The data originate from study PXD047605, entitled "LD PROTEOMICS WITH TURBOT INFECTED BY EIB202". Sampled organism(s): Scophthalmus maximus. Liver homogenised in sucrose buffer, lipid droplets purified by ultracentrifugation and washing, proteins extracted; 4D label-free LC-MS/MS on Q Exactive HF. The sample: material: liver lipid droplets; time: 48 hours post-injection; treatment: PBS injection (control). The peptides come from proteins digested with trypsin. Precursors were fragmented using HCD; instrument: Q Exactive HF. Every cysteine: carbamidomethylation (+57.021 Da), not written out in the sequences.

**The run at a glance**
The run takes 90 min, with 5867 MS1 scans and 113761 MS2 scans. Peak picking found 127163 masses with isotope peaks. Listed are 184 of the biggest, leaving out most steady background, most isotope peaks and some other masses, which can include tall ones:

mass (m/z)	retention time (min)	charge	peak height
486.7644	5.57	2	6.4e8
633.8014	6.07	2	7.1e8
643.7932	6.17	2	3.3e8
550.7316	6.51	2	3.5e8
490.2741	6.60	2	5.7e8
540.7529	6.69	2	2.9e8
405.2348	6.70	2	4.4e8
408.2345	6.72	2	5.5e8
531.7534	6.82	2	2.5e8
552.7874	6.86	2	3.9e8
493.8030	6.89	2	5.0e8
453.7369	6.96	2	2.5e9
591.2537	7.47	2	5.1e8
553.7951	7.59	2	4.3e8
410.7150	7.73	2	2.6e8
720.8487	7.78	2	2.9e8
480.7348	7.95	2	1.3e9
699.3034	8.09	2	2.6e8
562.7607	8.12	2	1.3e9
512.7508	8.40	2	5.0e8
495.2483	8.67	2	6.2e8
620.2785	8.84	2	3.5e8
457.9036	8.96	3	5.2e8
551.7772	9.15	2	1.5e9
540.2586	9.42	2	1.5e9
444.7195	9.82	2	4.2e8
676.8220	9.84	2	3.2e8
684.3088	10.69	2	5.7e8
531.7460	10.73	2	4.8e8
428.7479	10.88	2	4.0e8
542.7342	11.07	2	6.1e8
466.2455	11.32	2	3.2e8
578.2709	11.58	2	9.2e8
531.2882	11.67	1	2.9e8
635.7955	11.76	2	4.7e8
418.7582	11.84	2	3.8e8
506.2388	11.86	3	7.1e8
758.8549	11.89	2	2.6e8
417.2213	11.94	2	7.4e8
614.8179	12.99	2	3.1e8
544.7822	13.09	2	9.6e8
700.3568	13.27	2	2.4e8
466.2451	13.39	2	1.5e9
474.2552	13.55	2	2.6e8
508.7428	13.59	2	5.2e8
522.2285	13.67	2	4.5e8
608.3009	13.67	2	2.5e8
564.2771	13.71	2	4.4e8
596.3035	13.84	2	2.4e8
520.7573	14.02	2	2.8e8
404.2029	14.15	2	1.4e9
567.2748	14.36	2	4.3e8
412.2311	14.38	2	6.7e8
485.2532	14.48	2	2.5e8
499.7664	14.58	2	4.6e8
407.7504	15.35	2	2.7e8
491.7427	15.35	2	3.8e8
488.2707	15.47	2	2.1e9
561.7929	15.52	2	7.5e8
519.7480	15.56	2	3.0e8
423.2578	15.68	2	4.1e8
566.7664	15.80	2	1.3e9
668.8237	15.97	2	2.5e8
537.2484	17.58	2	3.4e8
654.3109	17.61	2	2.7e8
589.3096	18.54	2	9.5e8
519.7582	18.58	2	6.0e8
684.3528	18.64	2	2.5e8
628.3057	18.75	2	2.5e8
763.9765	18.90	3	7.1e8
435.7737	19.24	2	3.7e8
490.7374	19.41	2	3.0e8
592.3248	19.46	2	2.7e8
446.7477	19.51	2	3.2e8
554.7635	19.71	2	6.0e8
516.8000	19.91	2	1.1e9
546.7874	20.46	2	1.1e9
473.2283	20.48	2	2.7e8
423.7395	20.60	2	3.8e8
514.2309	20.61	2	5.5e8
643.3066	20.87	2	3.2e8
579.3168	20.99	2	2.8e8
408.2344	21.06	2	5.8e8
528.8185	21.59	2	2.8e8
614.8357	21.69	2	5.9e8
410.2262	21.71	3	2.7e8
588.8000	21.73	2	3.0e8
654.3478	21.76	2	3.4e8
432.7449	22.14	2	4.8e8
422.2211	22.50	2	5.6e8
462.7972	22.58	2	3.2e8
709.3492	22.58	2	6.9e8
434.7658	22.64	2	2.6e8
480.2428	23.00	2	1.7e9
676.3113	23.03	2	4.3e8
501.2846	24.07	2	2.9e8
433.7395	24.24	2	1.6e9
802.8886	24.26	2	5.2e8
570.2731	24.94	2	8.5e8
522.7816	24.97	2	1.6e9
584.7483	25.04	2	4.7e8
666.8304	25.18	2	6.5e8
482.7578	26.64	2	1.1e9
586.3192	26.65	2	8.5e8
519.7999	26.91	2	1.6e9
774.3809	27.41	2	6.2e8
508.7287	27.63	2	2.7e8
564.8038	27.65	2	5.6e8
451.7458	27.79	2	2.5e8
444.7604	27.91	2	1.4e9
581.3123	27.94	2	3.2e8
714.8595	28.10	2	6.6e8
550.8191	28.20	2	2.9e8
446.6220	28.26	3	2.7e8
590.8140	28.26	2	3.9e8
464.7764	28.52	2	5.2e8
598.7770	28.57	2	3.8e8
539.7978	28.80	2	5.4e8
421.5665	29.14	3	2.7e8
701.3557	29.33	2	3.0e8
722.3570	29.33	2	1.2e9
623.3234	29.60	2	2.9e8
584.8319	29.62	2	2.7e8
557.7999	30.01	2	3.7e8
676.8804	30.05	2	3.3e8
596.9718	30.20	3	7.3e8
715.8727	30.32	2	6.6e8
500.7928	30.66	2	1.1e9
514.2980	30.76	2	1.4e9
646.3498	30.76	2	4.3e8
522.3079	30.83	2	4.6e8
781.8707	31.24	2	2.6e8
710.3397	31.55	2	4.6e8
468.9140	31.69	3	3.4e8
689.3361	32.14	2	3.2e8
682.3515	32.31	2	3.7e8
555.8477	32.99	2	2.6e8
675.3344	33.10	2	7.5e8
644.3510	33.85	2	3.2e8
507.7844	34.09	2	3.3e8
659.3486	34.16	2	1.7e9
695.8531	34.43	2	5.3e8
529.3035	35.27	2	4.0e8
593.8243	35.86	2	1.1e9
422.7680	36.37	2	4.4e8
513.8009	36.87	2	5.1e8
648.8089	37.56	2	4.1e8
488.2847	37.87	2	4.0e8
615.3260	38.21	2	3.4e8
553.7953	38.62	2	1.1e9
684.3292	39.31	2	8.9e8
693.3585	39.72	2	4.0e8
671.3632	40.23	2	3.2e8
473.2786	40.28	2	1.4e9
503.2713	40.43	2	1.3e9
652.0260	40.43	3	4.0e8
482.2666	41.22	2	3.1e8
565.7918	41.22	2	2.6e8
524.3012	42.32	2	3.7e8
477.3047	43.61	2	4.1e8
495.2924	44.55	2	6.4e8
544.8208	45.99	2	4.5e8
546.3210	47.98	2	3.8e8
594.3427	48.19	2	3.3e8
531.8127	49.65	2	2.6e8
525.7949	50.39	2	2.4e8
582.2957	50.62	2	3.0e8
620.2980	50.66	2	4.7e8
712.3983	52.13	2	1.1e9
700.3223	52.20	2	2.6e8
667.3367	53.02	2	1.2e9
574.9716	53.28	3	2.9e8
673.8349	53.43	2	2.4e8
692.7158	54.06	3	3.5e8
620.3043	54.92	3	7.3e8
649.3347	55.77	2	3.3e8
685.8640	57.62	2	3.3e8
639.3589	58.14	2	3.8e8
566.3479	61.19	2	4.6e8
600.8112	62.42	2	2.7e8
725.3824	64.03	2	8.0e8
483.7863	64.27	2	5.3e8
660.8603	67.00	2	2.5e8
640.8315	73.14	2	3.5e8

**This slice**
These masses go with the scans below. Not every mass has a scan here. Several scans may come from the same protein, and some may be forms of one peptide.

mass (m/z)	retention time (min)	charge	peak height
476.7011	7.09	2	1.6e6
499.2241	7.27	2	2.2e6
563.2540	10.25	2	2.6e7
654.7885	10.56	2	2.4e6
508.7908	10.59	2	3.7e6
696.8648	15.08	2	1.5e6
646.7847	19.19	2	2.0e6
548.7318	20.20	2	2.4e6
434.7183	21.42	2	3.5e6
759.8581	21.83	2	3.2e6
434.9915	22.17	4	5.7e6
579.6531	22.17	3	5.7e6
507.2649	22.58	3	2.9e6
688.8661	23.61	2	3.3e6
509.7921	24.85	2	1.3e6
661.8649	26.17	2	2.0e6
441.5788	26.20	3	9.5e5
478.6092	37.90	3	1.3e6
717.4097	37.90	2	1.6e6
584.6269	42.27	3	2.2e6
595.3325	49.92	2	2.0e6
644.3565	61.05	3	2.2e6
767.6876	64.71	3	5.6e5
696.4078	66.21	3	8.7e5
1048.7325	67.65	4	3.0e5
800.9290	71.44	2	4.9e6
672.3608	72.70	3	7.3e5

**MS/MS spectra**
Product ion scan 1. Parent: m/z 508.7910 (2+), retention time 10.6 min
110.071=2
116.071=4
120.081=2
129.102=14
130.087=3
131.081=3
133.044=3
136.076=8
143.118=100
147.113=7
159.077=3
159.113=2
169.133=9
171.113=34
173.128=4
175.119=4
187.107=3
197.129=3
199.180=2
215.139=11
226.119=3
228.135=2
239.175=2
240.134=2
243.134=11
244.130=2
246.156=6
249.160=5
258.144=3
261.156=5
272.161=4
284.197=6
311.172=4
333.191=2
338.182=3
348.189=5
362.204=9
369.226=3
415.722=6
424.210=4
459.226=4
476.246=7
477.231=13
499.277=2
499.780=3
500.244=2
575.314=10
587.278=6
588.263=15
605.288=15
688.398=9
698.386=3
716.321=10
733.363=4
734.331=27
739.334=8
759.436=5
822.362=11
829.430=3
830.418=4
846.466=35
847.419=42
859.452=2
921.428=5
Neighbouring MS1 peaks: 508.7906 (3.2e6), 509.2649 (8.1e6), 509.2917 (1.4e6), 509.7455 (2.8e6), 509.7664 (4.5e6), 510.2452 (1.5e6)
Ranking:
1) AVSALVQSNK (prob. 99%)
Source protein: Putative mitochondrial amidoxime-reducing component 1-like (SMAX5B_008985, A0A2U9CHI4)
Peak annotations:
y1-H2O 129.10
y1-NH3 130.09
internal SA-CO 131.08
a2 143.12
y1 147.11
internal SA 159.08
internal VS-CO 159.11
b2 171.11
internal VS 187.11
internal VQ 228.14
b3-H2O 240.13
y2-NH3 244.13
b3 258.14
y2 261.16
internal SAL 272.16
internal ALV 284.20
b4-H2O 311.17
y3 348.19
y4 476.25
p-H2O++ 499.78
y5 575.31
y6 688.40
y7 759.44
y8 846.47

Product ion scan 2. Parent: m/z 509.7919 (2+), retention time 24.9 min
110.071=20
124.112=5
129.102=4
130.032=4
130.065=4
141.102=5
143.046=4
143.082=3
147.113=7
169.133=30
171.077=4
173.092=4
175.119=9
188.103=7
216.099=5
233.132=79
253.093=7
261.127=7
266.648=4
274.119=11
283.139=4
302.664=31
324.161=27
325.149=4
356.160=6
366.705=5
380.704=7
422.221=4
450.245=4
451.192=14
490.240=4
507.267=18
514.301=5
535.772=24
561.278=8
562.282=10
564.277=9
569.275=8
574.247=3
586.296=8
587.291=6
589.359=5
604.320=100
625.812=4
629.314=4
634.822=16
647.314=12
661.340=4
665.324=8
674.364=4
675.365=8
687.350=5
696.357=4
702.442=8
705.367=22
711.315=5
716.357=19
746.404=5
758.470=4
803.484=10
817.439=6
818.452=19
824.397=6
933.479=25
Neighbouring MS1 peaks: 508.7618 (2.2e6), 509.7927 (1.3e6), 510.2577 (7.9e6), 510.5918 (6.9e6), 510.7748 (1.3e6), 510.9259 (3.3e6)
Ranking:
1) NTTLETIVK (prob. 65%)
Source protein: Large ribosomal subunit protein uL11m (F2P81_008075, A0A6A4T777), if the peptide is right
Peak annotations:
y1-H2O 129.10
y1 147.11
a2 188.10
b2 216.10
y5 589.36
y6 702.44
y7 803.48

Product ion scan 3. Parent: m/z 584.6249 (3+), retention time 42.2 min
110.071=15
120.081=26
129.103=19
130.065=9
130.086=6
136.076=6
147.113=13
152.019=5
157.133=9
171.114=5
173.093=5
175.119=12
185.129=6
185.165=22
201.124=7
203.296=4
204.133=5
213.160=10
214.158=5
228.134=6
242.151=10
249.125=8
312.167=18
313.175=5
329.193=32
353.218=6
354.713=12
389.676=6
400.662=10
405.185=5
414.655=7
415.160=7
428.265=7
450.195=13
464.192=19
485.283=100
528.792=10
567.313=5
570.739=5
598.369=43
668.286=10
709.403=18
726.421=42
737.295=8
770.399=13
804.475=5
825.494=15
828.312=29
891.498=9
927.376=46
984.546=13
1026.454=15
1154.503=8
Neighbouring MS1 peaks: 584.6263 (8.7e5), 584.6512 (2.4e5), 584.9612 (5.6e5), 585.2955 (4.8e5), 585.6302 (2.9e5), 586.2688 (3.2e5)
Ranking:
1) TAGHDWCVVQLGVPGR (prob. 99%)
Source protein: Allantoate amidinohydrolase (allc, A0A8D3E0B3)
Peak annotations:
immonium H 110.07
internal LG 171.11
b2 173.09
y1 175.12
internal VQ 228.13
internal QL 242.15
y3-NH3 312.17
y3 329.19
b7++ 414.66
b7++ 13C 415.16
y4 428.27
b8++ 464.19
y5 485.28
y6 598.37
b6 668.29
y7-NH3 709.40
y7 726.42
y8 825.49
b7 828.31
b8 927.38
b9 1026.45
b10 1154.50

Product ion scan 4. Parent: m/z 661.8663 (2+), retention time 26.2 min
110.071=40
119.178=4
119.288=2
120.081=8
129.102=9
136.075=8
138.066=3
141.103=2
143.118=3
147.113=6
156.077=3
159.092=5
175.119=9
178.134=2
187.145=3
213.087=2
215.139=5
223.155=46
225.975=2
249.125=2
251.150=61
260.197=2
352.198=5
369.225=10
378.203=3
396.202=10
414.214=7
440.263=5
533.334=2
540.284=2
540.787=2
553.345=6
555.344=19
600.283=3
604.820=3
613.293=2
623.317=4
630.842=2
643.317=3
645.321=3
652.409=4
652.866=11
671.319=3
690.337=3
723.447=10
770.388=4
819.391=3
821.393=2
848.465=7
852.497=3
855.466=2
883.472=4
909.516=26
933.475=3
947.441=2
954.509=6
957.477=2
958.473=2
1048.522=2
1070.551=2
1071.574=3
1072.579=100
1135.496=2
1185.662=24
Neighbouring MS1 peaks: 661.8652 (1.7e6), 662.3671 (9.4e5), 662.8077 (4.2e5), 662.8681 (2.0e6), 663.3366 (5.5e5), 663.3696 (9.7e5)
Ranking:
1) HLYGEAVLAPPR (prob. 99%)
Source protein: Allantoate amidinohydrolase (allc, A0A8D3E0B3)
Peak annotations:
immonium H 110.07
immonium Y 136.08
y1 175.12
a2 223.16
b2 251.15
y3-NH3 352.20
y3 369.23
b3-H2O 396.20
b3 414.21
y4 440.26
y5 553.35
b5 600.28
a6 643.32
y6 652.41
p-H2O++ 652.87
b6 671.32
y7 723.45
b7 770.39
y8 852.50
b8 883.47
y9 909.52
b9 954.51
y10 1072.58
y11 1185.66

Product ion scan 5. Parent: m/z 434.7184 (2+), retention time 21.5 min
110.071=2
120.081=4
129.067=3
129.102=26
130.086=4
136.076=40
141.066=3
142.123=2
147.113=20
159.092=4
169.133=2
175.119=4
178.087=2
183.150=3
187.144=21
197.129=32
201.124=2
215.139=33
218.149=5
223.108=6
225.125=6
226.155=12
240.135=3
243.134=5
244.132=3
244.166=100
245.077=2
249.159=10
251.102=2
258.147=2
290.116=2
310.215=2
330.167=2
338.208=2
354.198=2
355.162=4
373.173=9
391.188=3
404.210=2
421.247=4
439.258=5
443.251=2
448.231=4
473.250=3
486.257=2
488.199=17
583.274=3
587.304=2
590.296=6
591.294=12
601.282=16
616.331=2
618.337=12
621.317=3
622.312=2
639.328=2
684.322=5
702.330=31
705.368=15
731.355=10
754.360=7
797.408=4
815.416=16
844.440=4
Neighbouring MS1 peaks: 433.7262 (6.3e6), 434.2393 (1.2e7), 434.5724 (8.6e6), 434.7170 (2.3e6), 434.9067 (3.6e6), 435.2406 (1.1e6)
Ranking:
1) YSGLWSR (prob. 60%)
Source protein: Putative olfactomedin-like protein 2B (SMAX5B_022242, A0A2U9C5V5), if the peptide is right
Peak annotations:
immonium Y 136.08
immonium W 159.09
y1 175.12
a2 223.11
b2 251.10
b3-H2O 290.12
y3 448.23
y5 618.34
y6 705.37

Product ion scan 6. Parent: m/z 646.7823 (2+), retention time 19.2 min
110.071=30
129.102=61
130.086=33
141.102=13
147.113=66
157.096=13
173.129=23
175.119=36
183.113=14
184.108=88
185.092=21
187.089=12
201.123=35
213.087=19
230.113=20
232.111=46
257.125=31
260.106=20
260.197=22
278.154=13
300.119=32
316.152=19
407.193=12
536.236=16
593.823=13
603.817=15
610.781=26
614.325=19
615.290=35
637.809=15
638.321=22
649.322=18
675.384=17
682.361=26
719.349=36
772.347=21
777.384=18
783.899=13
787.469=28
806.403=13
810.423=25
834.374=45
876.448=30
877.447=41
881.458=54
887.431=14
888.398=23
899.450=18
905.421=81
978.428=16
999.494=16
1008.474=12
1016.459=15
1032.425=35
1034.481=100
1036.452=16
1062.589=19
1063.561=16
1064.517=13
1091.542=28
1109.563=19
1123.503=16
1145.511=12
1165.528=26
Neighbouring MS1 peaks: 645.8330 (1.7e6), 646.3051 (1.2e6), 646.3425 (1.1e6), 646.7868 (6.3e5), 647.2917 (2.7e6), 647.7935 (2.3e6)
Ranking:
1) AANMADGWETAR (prob. 90%)
Source protein: Allantoate amidinohydrolase (allc, A0A8D3E0B3)
Peak annotations:
y1 175.12
b3 257.13
y6 719.35
y7 834.37
y9 1036.45
Likely co-fragmented peptide: RDEEIEMELK/2 at m/z 646.31, with y1 147.11, y2 260.20, y5 649.32, b6 772.35, b8 1032.43, b9 1145.51

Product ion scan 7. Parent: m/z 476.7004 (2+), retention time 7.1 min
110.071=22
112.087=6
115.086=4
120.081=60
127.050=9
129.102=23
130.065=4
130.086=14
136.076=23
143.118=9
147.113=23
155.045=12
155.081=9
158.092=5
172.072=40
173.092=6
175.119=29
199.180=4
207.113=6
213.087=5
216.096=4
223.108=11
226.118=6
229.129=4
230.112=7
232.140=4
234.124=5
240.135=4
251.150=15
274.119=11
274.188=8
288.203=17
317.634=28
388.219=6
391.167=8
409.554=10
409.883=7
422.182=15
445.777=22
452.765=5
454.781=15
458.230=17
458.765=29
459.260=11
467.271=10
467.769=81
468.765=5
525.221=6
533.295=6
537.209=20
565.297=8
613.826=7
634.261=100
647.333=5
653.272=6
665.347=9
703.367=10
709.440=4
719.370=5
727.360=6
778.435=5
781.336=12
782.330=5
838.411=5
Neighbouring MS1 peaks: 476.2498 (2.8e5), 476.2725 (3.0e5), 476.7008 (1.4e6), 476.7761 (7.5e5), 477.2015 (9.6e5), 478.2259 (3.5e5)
Ranking:
1) GNFPDSCR (prob. 99%)
Source protein: Allantoate amidinohydrolase (allc, A0A8D3E0B3)
Peak annotations:
immonium R-NH3 112.09
immonium F 120.08
b2-NH3 155.05
y1-NH3 158.09
b2 172.07
y1 175.12
y5++ 317.63
y6++ 391.17
y3 422.18
y4 537.21
y5 634.26
y6 781.34

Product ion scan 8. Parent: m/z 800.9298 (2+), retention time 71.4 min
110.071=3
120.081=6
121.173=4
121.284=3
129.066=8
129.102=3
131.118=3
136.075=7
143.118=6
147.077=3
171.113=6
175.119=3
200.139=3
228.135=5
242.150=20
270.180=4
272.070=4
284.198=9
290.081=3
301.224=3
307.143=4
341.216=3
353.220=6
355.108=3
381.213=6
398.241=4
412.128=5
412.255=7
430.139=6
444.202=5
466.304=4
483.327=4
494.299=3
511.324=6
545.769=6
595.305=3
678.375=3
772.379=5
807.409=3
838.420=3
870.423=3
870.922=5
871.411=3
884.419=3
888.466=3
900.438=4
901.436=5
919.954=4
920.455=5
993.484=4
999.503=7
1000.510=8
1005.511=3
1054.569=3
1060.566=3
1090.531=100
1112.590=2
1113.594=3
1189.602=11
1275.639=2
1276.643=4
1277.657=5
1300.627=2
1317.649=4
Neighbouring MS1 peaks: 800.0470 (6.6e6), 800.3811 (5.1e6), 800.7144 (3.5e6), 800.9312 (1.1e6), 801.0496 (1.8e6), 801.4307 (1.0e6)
Ranking:
1) GILQVPGEEWAVFR (prob. 99%)
Source protein: Allantoate amidinohydrolase (allc, A0A8D3E0B3)
Peak annotations:
immonium F 120.08
a2 143.12
b2 171.11
y1 175.12
internal QV-CO 200.14
internal QV 228.14
internal LQ 242.15
b3 284.20
internal LQV 341.22
b4 412.26
a5 483.33
b5-NH3 494.30
b5 511.32
y9++ 545.77
y10++ 595.31
y5 678.38
y6 807.41
y8 993.48
y9 1090.53
y10 1189.60
y11-NH3 1300.63
y11 1317.65
Likely co-fragmented peptide: ECTGLVDSLM[+15.9949]YIVQSQIHCK/3 at m/z 799.71, with b2 290.08, y2 307.14, y3 444.20, y6 772.38, y7 900.44, y8 999.50, y9 1112.59

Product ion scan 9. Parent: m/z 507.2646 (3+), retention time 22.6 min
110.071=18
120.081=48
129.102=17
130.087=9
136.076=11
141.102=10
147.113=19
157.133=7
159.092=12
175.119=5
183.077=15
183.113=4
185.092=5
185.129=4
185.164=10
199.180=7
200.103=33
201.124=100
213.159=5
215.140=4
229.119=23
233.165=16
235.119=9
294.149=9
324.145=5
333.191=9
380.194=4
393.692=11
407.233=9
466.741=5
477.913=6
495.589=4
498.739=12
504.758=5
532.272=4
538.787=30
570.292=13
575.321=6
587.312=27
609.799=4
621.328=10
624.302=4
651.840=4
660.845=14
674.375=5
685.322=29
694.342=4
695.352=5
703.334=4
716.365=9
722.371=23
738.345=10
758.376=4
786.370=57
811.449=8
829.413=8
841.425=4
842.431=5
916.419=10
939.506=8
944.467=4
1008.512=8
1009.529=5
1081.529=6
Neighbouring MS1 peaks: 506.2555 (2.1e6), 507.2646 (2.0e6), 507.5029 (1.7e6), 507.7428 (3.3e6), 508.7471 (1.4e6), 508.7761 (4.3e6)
Ranking:
1) AQFPHQHVELWK (prob. 99%)
Source protein: Putative olfactomedin-like protein 2B (SMAX5B_022242, A0A2U9C5V5)
Peak annotations:
immonium H 110.07
immonium F 120.08
y1-H2O 129.10
y1-NH3 130.09
y1 147.11
immonium W 159.09
b2-NH3 183.08
b2 200.10
y2 333.19
y8++ 538.79
y4 575.32
y9++ 587.31
y10-H2O++ 651.84
y10++ 660.85
y11-NH3++ 716.37
y6 811.45
y7 939.51

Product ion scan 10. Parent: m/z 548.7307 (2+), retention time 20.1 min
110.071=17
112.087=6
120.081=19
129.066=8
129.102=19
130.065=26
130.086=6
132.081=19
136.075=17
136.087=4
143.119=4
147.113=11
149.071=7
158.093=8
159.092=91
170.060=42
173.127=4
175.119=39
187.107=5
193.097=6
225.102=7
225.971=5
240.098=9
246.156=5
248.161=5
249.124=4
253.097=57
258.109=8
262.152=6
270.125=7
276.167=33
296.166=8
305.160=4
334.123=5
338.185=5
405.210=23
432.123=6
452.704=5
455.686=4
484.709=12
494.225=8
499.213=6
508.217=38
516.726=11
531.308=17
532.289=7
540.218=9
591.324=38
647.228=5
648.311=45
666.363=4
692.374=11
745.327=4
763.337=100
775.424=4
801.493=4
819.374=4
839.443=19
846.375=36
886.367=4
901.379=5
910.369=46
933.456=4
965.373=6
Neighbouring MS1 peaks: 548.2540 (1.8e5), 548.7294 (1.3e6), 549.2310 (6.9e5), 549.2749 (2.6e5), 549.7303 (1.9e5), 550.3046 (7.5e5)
Ranking:
1) WM[+15.9949]DGWETR (prob. 99%)
Source protein: Allantoate amidinohydrolase (allc, A0A8D3E0B3)
Peak annotations:
immonium R-NH3 112.09
y1-NH3 158.09
immonium W 159.09
y1 175.12
b2-CH4SO 270.13
y2 276.17
b2 334.12
y3 405.21
y7++ 455.69
p-NH3++ 540.22
y5 648.31
y6-H2O 745.33
y6 763.34
y7-CH4SO 846.38
y7 910.37

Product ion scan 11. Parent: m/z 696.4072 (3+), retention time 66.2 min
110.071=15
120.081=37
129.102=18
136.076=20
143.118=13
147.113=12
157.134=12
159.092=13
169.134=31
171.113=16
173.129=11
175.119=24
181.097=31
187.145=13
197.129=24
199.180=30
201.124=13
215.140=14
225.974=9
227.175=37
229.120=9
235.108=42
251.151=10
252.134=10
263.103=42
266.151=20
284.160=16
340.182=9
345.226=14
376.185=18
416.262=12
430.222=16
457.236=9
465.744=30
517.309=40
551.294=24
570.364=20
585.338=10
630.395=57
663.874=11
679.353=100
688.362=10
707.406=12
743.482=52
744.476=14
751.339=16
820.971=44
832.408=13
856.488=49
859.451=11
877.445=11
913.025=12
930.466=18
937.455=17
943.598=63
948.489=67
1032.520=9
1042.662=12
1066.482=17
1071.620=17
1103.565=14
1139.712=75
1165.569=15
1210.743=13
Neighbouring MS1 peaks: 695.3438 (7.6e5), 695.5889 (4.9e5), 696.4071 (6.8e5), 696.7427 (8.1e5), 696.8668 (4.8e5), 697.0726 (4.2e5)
Ranking:
1) HLQTAQPTAPVSLILTAGLR (prob. 99%)
Source protein: Putative olfactomedin-like protein 2B (SMAX5B_022242, A0A2U9C5V5)
Peak annotations:
immonium H 110.07
internal GL-CO 143.12
internal PV-CO 169.13
internal GL 171.11
internal SL-CO 173.13
y1 175.12
internal LT-CO 187.15
internal PV 197.13
internal LI-CO 199.18
internal SL 201.12
internal LT 215.14
internal LI 227.18
b2 251.15
internal PVS-H2O 266.15
internal PVS 284.16
b6++ 340.18
y3 345.23
y4 416.26
b8-H2O++ 430.22
b9-H2O++ 465.74
y5 517.31
b5 551.29
y11++ 570.36
y6 630.40
b6 679.35
y7 743.48
b8-H2O 859.45
b8 877.45
y9 943.60
b9 948.49
y10 1042.66
y11 1139.71
y12 1210.74

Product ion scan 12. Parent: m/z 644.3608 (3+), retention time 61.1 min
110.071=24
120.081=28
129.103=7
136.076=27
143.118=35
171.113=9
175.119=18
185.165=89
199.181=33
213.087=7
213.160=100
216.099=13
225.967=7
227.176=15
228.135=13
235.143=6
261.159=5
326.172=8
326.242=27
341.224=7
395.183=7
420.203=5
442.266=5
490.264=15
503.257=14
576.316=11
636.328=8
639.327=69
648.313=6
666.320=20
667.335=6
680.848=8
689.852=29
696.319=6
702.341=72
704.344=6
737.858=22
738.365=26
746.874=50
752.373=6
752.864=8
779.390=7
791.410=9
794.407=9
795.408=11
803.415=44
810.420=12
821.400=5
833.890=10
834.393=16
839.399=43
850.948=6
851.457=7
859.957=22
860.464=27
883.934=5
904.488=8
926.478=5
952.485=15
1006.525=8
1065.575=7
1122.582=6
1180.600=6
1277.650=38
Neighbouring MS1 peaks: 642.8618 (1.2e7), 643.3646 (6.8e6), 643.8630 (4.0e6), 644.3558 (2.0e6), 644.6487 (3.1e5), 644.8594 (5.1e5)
Ranking:
1) IVIINTPDLLHPDISDR (prob. 99%)
Source protein: AIG1-type G domain-containing protein (F2P81_025182, A0A6A4RJE1)
Peak annotations:
immonium H 110.07
y1 175.12
a2 185.17
internal II-CO 199.18
internal PD 213.09
b2 213.16
internal NT 216.10
internal II 227.18
internal IN 228.14
internal PDL 326.17
b3 326.24
y7++ 420.20
internal IINT 442.27
y4 490.26
internal PDLLH 576.32
y11++ 639.33
y12-H2O++ 680.85
y12++ 689.85
y6 702.34
y13-NH3++ 738.37
y13++ 746.87
y14-H2O++ 794.41
y14++ 803.42
y7 839.40
y15-H2O++ 850.95
y15-H2O++ 13C 851.46
y15++ 859.96
y15++ 13C 860.46
y8 952.49
y9 1065.58
y10 1180.60
y11 1277.65
Likely co-fragmented peptide: LAEM[+15.9949]LHVPVFLYGEAAR/3 at m/z 644.67, with y5 503.26, y6 666.32, b7 810.42, y8 926.48

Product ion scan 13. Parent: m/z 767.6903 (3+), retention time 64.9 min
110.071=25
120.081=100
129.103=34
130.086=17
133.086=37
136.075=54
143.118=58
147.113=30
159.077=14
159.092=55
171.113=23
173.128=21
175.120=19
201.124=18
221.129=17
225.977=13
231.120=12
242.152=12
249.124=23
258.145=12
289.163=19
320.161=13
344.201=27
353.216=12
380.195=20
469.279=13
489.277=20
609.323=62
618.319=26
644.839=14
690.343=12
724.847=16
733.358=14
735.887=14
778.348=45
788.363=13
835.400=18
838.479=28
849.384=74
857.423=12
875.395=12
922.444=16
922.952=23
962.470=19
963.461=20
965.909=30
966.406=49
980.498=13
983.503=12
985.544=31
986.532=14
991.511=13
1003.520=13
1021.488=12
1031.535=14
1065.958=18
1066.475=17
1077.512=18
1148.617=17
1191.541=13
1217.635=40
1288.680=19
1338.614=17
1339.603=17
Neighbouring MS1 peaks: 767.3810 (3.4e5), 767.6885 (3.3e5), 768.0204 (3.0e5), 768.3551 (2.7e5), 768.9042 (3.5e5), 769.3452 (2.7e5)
Ranking:
1) ASAETDFLQFNDLACETVGGR (prob. 99%)
Source protein: Allantoate amidinohydrolase (allc, A0A8D3E0B3)
Peak annotations:
immonium F 120.08
b2 159.08
y1 175.12
internal TVG 258.15
y3 289.16
y5 489.28
y6 618.32
y13-H2O++ 724.85
y7 778.35
b8 835.40
y8 849.38
y9 962.47
y10 1077.51
y11 1191.54
y12 1338.61
b12 1339.60

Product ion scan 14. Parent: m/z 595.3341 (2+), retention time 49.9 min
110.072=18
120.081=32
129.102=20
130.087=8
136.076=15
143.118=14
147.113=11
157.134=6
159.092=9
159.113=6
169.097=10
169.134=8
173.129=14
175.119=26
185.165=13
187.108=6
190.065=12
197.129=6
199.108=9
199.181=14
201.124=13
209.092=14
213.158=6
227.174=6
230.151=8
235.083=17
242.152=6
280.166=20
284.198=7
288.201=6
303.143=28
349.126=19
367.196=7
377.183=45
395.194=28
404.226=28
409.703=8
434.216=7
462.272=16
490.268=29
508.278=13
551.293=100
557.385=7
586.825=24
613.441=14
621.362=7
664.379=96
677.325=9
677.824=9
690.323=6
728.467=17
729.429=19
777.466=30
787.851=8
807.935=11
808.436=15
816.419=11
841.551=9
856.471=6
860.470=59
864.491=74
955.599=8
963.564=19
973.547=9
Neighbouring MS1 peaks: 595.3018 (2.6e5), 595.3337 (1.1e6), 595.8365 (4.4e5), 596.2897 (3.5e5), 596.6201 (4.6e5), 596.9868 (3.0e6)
Ranking:
1) EPVSLIFTAGR (prob. 99%)
Source protein: a variant or close relative of Putative olfactomedin-like protein 2B (SMAX5B_022242, A0A2U9C5V5)
Peak annotations:
immonium F 120.08
internal VS-CO 159.11
internal VS-H2O 169.10
internal PV-CO 169.13
internal SL-CO 173.13
y1 175.12
internal VS 187.11
internal PV 197.13
a2 199.11
internal LI-CO 199.18
internal SL 201.12
b2-H2O 209.09
internal LI 227.17
internal FTAG 377.18
b4-H2O 395.19
y4 404.23
b5-H2O 508.28
y5 551.29
p-NH3++ 586.83
b6-H2O 621.36
y6 664.38
y7 777.47
y8 864.49
y9 963.56

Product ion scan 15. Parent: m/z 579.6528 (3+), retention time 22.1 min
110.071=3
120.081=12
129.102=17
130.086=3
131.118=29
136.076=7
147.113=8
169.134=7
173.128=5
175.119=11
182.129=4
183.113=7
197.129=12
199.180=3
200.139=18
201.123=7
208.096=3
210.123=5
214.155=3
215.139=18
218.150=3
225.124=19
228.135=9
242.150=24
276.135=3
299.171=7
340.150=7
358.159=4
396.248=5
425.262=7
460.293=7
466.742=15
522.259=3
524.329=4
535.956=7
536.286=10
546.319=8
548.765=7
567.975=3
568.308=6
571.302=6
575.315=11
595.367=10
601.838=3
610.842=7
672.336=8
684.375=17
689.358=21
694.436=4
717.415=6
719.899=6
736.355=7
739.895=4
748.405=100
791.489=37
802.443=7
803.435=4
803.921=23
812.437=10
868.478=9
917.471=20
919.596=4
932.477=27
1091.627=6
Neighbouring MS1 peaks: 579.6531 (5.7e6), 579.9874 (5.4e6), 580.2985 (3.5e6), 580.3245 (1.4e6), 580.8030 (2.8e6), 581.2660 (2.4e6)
Ranking:
1) LQGAFEGDKPVAVIHR (prob. 99%)
Source protein: Putative olfactomedin-like protein 2B (SMAX5B_022242, A0A2U9C5V5)
Peak annotations:
immonium H 110.07
immonium F 120.08
internal PV-CO 169.13
y1 175.12
internal PV 197.13
a2 214.16
b2-NH3 225.12
b2 242.15
internal GAF 276.14
b3 299.17
y7++ 396.25
y3 425.26
y8++ 460.29
b10++ 522.26
y4 524.33
y10++ 546.32
y5 595.37
y11-H2O++ 601.84
y11++ 610.84
y12++ 684.38
y6 694.44
y13++ 719.90
y14-NH3++ 739.90
y14++ 748.41
y7 791.49
y15-H2O++ 803.44
y15-NH3++ 803.92
y15++ 812.44
y10 1091.63

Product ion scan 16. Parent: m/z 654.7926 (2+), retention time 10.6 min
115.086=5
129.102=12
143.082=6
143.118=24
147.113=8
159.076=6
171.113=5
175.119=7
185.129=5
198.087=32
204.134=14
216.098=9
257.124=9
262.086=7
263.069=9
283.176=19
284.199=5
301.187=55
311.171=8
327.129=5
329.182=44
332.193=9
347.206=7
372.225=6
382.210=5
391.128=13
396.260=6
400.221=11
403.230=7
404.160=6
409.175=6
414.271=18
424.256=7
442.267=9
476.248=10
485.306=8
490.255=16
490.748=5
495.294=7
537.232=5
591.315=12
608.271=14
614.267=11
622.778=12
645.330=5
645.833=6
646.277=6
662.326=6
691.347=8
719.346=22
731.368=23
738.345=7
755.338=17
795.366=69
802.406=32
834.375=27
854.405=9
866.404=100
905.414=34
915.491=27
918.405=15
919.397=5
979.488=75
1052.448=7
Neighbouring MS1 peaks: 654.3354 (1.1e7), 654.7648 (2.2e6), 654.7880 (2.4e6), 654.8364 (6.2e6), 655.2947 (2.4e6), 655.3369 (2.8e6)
Relative to scan 6, this peptide measures about 16.02 Da heavier. Shared peaks include scan 6's b3, y1, y6 and y7.
Ranking:
1) AANM[+15.9949]ADGWETAR (prob. 90%)
Source protein: Allantoate amidinohydrolase (allc, A0A8D3E0B3)
Peak annotations:
a2 115.09
b2 143.08
y1 175.12
b3 257.12
y3 347.21
b4 404.16
y7-NH3++ 409.18
y4 476.25
p-NH3++ 646.28
y5 662.33
y6 719.35
y7 834.38
y8 905.41
y9 1052.45
Likely co-fragmented peptide: GTGIIAGM[+15.9949]TSAQGK/2 at m/z 654.34, with y1 147.11, b2 159.08, y2 204.13, b3 216.10, b4 329.18, y3 332.19, y4 403.23, b5 442.27, y7 738.35, y8 795.37, y9 866.40, y10 979.49

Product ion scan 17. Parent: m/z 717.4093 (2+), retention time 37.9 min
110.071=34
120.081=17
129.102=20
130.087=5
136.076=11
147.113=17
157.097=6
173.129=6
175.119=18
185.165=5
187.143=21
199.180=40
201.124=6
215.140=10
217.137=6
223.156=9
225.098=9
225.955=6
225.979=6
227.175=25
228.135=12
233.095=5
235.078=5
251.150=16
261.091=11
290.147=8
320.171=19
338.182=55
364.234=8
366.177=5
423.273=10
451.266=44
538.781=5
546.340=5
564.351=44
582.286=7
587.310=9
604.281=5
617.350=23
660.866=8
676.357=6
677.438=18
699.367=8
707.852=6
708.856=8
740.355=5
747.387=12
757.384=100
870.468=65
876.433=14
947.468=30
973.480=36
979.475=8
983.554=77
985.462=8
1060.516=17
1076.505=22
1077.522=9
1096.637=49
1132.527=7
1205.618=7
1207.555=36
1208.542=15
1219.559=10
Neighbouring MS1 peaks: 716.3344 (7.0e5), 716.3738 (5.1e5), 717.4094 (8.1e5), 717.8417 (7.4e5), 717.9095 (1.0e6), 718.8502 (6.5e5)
Ranking:
1) ISHLILPVAAEDR (prob. 99%)
Source protein: Putative olfactomedin-like protein 2B (SMAX5B_022242, A0A2U9C5V5)
Peak annotations:
immonium H 110.07
a2 173.13
y1 175.12
internal LI-CO 199.18
b2 201.12
internal HL-CO 223.16
internal SH 225.10
internal LI 227.18
internal HL 251.15
y2 290.15
b3-H2O 320.17
b3 338.18
internal HLI 364.23
a4 423.27
b4 451.27
b5-H2O 546.34
b5 564.35
y11++ 617.35
y12++ 660.87
b6 677.44
y7-NH3 740.36
y7 757.38
y8 870.47
y9 983.55
y10 1096.64
Likely co-fragmented peptide: VGAM[+15.9949]SPFFGYAGSK/2 at m/z 717.84, with y1 147.11, b2 157.10, b3 228.14, y6 582.29, y9 973.48, y10 1060.52

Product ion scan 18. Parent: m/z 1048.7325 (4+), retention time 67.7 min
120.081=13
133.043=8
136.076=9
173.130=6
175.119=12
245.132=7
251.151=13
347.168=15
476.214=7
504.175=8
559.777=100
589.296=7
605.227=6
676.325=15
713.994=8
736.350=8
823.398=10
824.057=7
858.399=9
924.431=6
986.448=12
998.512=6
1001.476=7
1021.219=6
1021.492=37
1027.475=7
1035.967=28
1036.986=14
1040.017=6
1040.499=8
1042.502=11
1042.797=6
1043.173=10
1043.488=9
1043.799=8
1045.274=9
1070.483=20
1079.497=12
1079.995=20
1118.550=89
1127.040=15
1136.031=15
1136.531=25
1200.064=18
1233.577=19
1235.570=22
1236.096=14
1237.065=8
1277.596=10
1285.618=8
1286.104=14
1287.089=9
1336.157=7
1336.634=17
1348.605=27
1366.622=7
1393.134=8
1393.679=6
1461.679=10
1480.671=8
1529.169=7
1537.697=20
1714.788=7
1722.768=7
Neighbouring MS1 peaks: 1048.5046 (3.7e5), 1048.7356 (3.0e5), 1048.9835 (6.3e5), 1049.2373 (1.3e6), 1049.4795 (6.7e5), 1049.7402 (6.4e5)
Ranking:
1) IHGVDVDTSFFTGNHSPCVSIQATCLDDPPTFSLEGDR (prob. 99%)
Source protein: Allantoate amidinohydrolase (allc, A0A8D3E0B3)
Peak annotations:
immonium F 120.08
immonium C(cam) 133.04
y1 175.12
b2 251.15
y3 347.17
y4 476.21
internal CLDD 504.18
y10++ 559.78
y5 589.30
y6 676.33
y7 823.40
b23+++ 824.06
b9 924.43
b18++ 986.45
y9 1021.49
b19-NH3++ 1027.48
b19++ 1035.97
b20-H2O++ 1070.48
b20++ 1079.50
b20++ 13C 1080.00
y10 1118.55
b21-H2O++ 1127.04
b21++ 1136.03
b21++ 13C 1136.53
b22++ 1200.06
y11 1233.58
b23++ 1235.57
b24-NH3++ 1277.60
b24++ 1286.10
y12 1348.61
y13 1461.68
b28-NH3++ 1529.17
b28++ 1537.70
b16 1714.79
y15 1722.77

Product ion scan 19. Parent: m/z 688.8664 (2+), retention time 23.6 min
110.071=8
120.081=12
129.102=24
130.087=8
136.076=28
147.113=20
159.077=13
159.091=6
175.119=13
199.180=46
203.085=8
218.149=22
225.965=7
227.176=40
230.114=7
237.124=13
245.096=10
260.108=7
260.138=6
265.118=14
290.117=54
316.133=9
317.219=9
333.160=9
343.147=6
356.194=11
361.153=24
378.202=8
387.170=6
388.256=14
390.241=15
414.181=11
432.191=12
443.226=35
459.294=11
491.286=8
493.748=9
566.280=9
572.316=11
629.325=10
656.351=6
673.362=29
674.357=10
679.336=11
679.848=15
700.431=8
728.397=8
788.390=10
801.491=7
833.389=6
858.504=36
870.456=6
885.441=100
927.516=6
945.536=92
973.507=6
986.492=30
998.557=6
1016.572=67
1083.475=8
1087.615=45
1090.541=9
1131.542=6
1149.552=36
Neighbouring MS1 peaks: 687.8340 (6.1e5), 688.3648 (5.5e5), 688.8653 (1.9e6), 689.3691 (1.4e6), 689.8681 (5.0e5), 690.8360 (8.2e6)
Ranking:
1) TGMAASGTQLAAVAK (prob. 99%)
Source protein: Allantoate amidinohydrolase (allc, A0A8D3E0B3)
Peak annotations:
y1-H2O 129.10
y1-NH3 130.09
y1 147.11
b2 159.08
internal MA 203.09
y2 218.15
internal TQ 230.11
internal GMA 260.11
b3 290.12
y3 317.22
a4 333.16
b4-H2O 343.15
b4 361.15
y4 388.26
b5-H2O 414.18
b5 432.19
y5 459.29
y7 700.43
y8 801.49
y9 858.50
y10-H2O 927.52
y10 945.54
y11-H2O 998.56
y11 1016.57
y12 1087.62

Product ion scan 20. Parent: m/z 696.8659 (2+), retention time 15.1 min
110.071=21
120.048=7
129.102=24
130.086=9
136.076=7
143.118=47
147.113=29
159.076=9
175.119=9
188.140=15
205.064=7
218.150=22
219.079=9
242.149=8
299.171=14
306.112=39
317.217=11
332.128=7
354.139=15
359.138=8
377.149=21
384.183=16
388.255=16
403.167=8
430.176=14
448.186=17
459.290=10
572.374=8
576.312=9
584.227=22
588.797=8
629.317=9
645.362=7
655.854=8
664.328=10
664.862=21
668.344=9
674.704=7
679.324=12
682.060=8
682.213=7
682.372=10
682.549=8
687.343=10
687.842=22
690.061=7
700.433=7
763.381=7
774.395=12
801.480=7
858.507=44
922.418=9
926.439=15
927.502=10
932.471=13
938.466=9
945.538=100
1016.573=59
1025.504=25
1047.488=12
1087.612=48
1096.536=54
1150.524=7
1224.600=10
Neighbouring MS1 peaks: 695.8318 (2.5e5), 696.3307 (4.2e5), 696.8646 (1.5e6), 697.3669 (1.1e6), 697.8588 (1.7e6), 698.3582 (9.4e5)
Against scan 19, this peptide measures about 16.00 Da heavier. Shared peaks include scan 19's y4, y5, y7, y8, y9, y10, y11 and y12. Shifted by that mass: scan 19's b3 to 306.11, b4 to 377.15, b5 to 448.19.
Ranking:
1) TGM[+15.9949]AASGTQLAAVAK (prob. 90%)
Source protein: Allantoate amidinohydrolase (allc, A0A8D3E0B3)
Peak annotations:
y1-H2O 129.10
y1-NH3 130.09
y1 147.11
b2 159.08
internal GM[+15.9949] 205.06
y2 218.15
internal M[+15.9949]A 219.08
internal QL 242.15
b3 306.11
y3 317.22
b4-H2O 359.14
b4 377.15
y4 388.26
b5-H2O 430.18
b5 448.19
y5 459.29
y6 572.37
p-CH4SO++ 664.86
y7 700.43
y8 801.48
y9 858.51
y10 945.54
y11 1016.57
y12 1087.61

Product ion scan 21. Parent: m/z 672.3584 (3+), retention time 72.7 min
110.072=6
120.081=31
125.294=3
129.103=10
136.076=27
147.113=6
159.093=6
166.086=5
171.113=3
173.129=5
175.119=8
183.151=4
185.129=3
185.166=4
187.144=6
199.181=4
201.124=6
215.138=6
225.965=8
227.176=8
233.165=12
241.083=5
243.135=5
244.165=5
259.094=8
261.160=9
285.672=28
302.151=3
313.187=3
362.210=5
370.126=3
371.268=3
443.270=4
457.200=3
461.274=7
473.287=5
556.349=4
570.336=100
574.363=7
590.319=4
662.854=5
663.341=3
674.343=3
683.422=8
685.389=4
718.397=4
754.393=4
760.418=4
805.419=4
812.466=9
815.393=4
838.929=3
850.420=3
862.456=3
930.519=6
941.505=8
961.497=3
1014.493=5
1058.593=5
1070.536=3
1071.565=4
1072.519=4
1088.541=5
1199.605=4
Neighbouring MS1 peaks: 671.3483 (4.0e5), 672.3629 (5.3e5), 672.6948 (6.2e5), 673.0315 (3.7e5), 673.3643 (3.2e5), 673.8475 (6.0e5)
Ranking:
1) IFTVLLEEEEEIPANIR (prob. 99%)
Source protein: Putative olfactomedin-like protein 2B (SMAX5B_022242, A0A2U9C5V5)
Peak annotations:
immonium F 120.08
internal TV-CO 173.13
y1 175.12
internal LL-CO 199.18
internal TV 201.12
internal LE-CO 215.14
internal LL 227.18
a2 233.17
internal EE-H2O 241.08
internal LE 243.14
internal EE 259.09
b2 261.16
y5++ 285.67
b3 362.21
b4-H2O 443.27
b4 461.27
y4 473.29
b5-H2O 556.35
y5 570.34
b5 574.36
y6 683.42
y7 812.47
y8 941.51
y9 1070.54
y10 1199.61

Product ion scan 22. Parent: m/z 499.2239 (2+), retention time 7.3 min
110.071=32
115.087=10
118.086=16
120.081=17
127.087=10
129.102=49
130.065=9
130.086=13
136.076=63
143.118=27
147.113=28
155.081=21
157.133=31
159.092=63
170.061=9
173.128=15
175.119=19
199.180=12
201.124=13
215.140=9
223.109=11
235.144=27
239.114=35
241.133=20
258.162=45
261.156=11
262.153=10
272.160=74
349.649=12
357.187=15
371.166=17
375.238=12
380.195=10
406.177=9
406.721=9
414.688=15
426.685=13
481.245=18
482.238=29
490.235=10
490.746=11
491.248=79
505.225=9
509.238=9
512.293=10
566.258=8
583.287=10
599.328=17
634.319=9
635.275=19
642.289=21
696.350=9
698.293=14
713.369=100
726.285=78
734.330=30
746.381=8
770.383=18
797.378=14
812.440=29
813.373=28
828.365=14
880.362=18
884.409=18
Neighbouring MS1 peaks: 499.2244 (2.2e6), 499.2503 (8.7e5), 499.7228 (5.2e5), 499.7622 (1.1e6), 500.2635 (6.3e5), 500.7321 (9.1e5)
Ranking:
1) IEHEGCPGV (prob. 98%)
Source protein: Putative olfactomedin-like protein 2B (SMAX5B_022242, A0A2U9C5V5)
Peak annotations:
immonium H 110.07
y1 118.09
a2 215.14
y3 272.16
b3 380.20
b4 509.24
b5 566.26
a6 698.29
b6 726.29
b8 880.36
Likely co-fragmented peptide: WVNSHLSR/2 at m/z 499.76, with y1 175.12, y2 262.15, y3 375.24, y4 512.29, y5 599.33, y6 713.37, y7 812.44

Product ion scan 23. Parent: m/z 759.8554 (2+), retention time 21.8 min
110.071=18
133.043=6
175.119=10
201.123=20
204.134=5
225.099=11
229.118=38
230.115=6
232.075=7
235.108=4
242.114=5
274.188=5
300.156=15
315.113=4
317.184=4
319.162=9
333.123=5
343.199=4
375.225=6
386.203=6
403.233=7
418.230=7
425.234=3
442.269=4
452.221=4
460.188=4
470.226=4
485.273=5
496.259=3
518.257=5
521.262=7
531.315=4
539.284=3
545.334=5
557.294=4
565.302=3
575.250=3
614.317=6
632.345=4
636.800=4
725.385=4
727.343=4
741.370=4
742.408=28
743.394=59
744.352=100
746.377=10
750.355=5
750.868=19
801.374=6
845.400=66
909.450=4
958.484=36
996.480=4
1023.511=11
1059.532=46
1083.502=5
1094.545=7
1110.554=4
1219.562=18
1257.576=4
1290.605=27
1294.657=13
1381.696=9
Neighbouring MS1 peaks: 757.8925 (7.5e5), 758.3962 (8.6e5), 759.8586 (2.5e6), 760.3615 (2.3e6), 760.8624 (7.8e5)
Ranking:
1) VEACTLTPEDEVR (prob. 99%)
Source protein: Allantoate amidinohydrolase (allc, A0A8D3E0B3)
Peak annotations:
immonium C(cam) 133.04
y1 175.12
a2 201.12
b2 229.12
internal AC 232.08
y2 274.19
b3 300.16
internal ACT-H2O 315.11
internal ACT 333.12
y3-NH3 386.20
y3 403.23
b4 460.19
y4 518.26
y9-H2O++ 521.26
y11-H2O++ 636.80
y6 744.35
y7 845.40
y8 958.48
y9 1059.53
y10 1219.56
y11 1290.61
Likely co-fragmented peptide: HSSLAGCQIINYR/2 at m/z 759.88, with b2 225.10, y8 1023.51, y9 1094.55, y11 1294.66, y12 1381.70

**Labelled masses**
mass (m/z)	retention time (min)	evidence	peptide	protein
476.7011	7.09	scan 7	GNFPDSCR	allc
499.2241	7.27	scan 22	IEHEGCPGV	Putative olfactomedin-like protein 2B (A0A2U9C5V5)
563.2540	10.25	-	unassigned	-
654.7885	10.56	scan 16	AANM[+15.9949]ADGWETAR	allc
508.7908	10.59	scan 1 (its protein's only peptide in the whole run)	AVSALVQSNK	Putative mitochondrial amidoxime-reducing component 1-like (A0A2U9CHI4) (rests on one peptide)
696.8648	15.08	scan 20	TGM[+15.9949]AASGTQLAAVAK	allc
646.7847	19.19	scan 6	AANMADGWETAR	allc
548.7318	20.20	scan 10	WM[+15.9949]DGWETR	allc
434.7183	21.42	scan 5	YSGLWSR (uncertain)	Putative olfactomedin-like protein 2B (A0A2U9C5V5), if the peptide is right
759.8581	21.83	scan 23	VEACTLTPEDEVR	allc
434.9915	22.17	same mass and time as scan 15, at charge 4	LQGAFEGDKPVAVIHR	Putative olfactomedin-like protein 2B (A0A2U9C5V5)
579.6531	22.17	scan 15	LQGAFEGDKPVAVIHR	Putative olfactomedin-like protein 2B (A0A2U9C5V5)
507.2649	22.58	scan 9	AQFPHQHVELWK	Putative olfactomedin-like protein 2B (A0A2U9C5V5)
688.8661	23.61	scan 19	TGMAASGTQLAAVAK	allc
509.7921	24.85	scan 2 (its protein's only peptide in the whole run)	NTTLETIVK (uncertain)	Large ribosomal subunit protein uL11m (A0A6A4T777), if the peptide is right (rests on one peptide)
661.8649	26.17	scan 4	HLYGEAVLAPPR	allc
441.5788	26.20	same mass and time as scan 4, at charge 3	HLYGEAVLAPPR	allc
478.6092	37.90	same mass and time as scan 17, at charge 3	ISHLILPVAAEDR	Putative olfactomedin-like protein 2B (A0A2U9C5V5)
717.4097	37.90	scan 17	ISHLILPVAAEDR	Putative olfactomedin-like protein 2B (A0A2U9C5V5)
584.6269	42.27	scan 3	TAGHDWCVVQLGVPGR	allc
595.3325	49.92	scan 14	EPVSLIFTAGR	a variant or close relative of Putative olfactomedin-like protein 2B (A0A2U9C5V5)
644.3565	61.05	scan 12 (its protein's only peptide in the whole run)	IVIINTPDLLHPDISDR	AIG1-type G domain-containing protein (A0A6A4RJE1) (rests on one peptide)
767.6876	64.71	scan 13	ASAETDFLQFNDLACETVGGR	allc
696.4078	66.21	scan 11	HLQTAQPTAPVSLILTAGLR	Putative olfactomedin-like protein 2B (A0A2U9C5V5)
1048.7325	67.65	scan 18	IHGVDVDTSFFTGNHSPCVSIQATCLDDPPTFSLEGDR	allc
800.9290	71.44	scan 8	GILQVPGEEWAVFR	allc
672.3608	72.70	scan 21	IFTVLLEEEEEIPANIR	Putative olfactomedin-like protein 2B (A0A2U9C5V5)

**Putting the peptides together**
- Scans 3, 4, 6, 7, 8, 10, 13, 16, 18, 19, 20 and 23: 10 peptides of Allantoate amidinohydrolase (allc, A0A8D3E0B3). These scans cover residues 5-25, 59-66, 70-138, 239-250, 264-277, 296-316 and 342-353 of its 394 residues.
- Scans 9, 11, 14, 15, 17, 21 and 22: 7 peptides of Putative olfactomedin-like protein 2B (SMAX5B_022242, A0A2U9C5V5) or of its close relatives. Scan 5 may belong here too.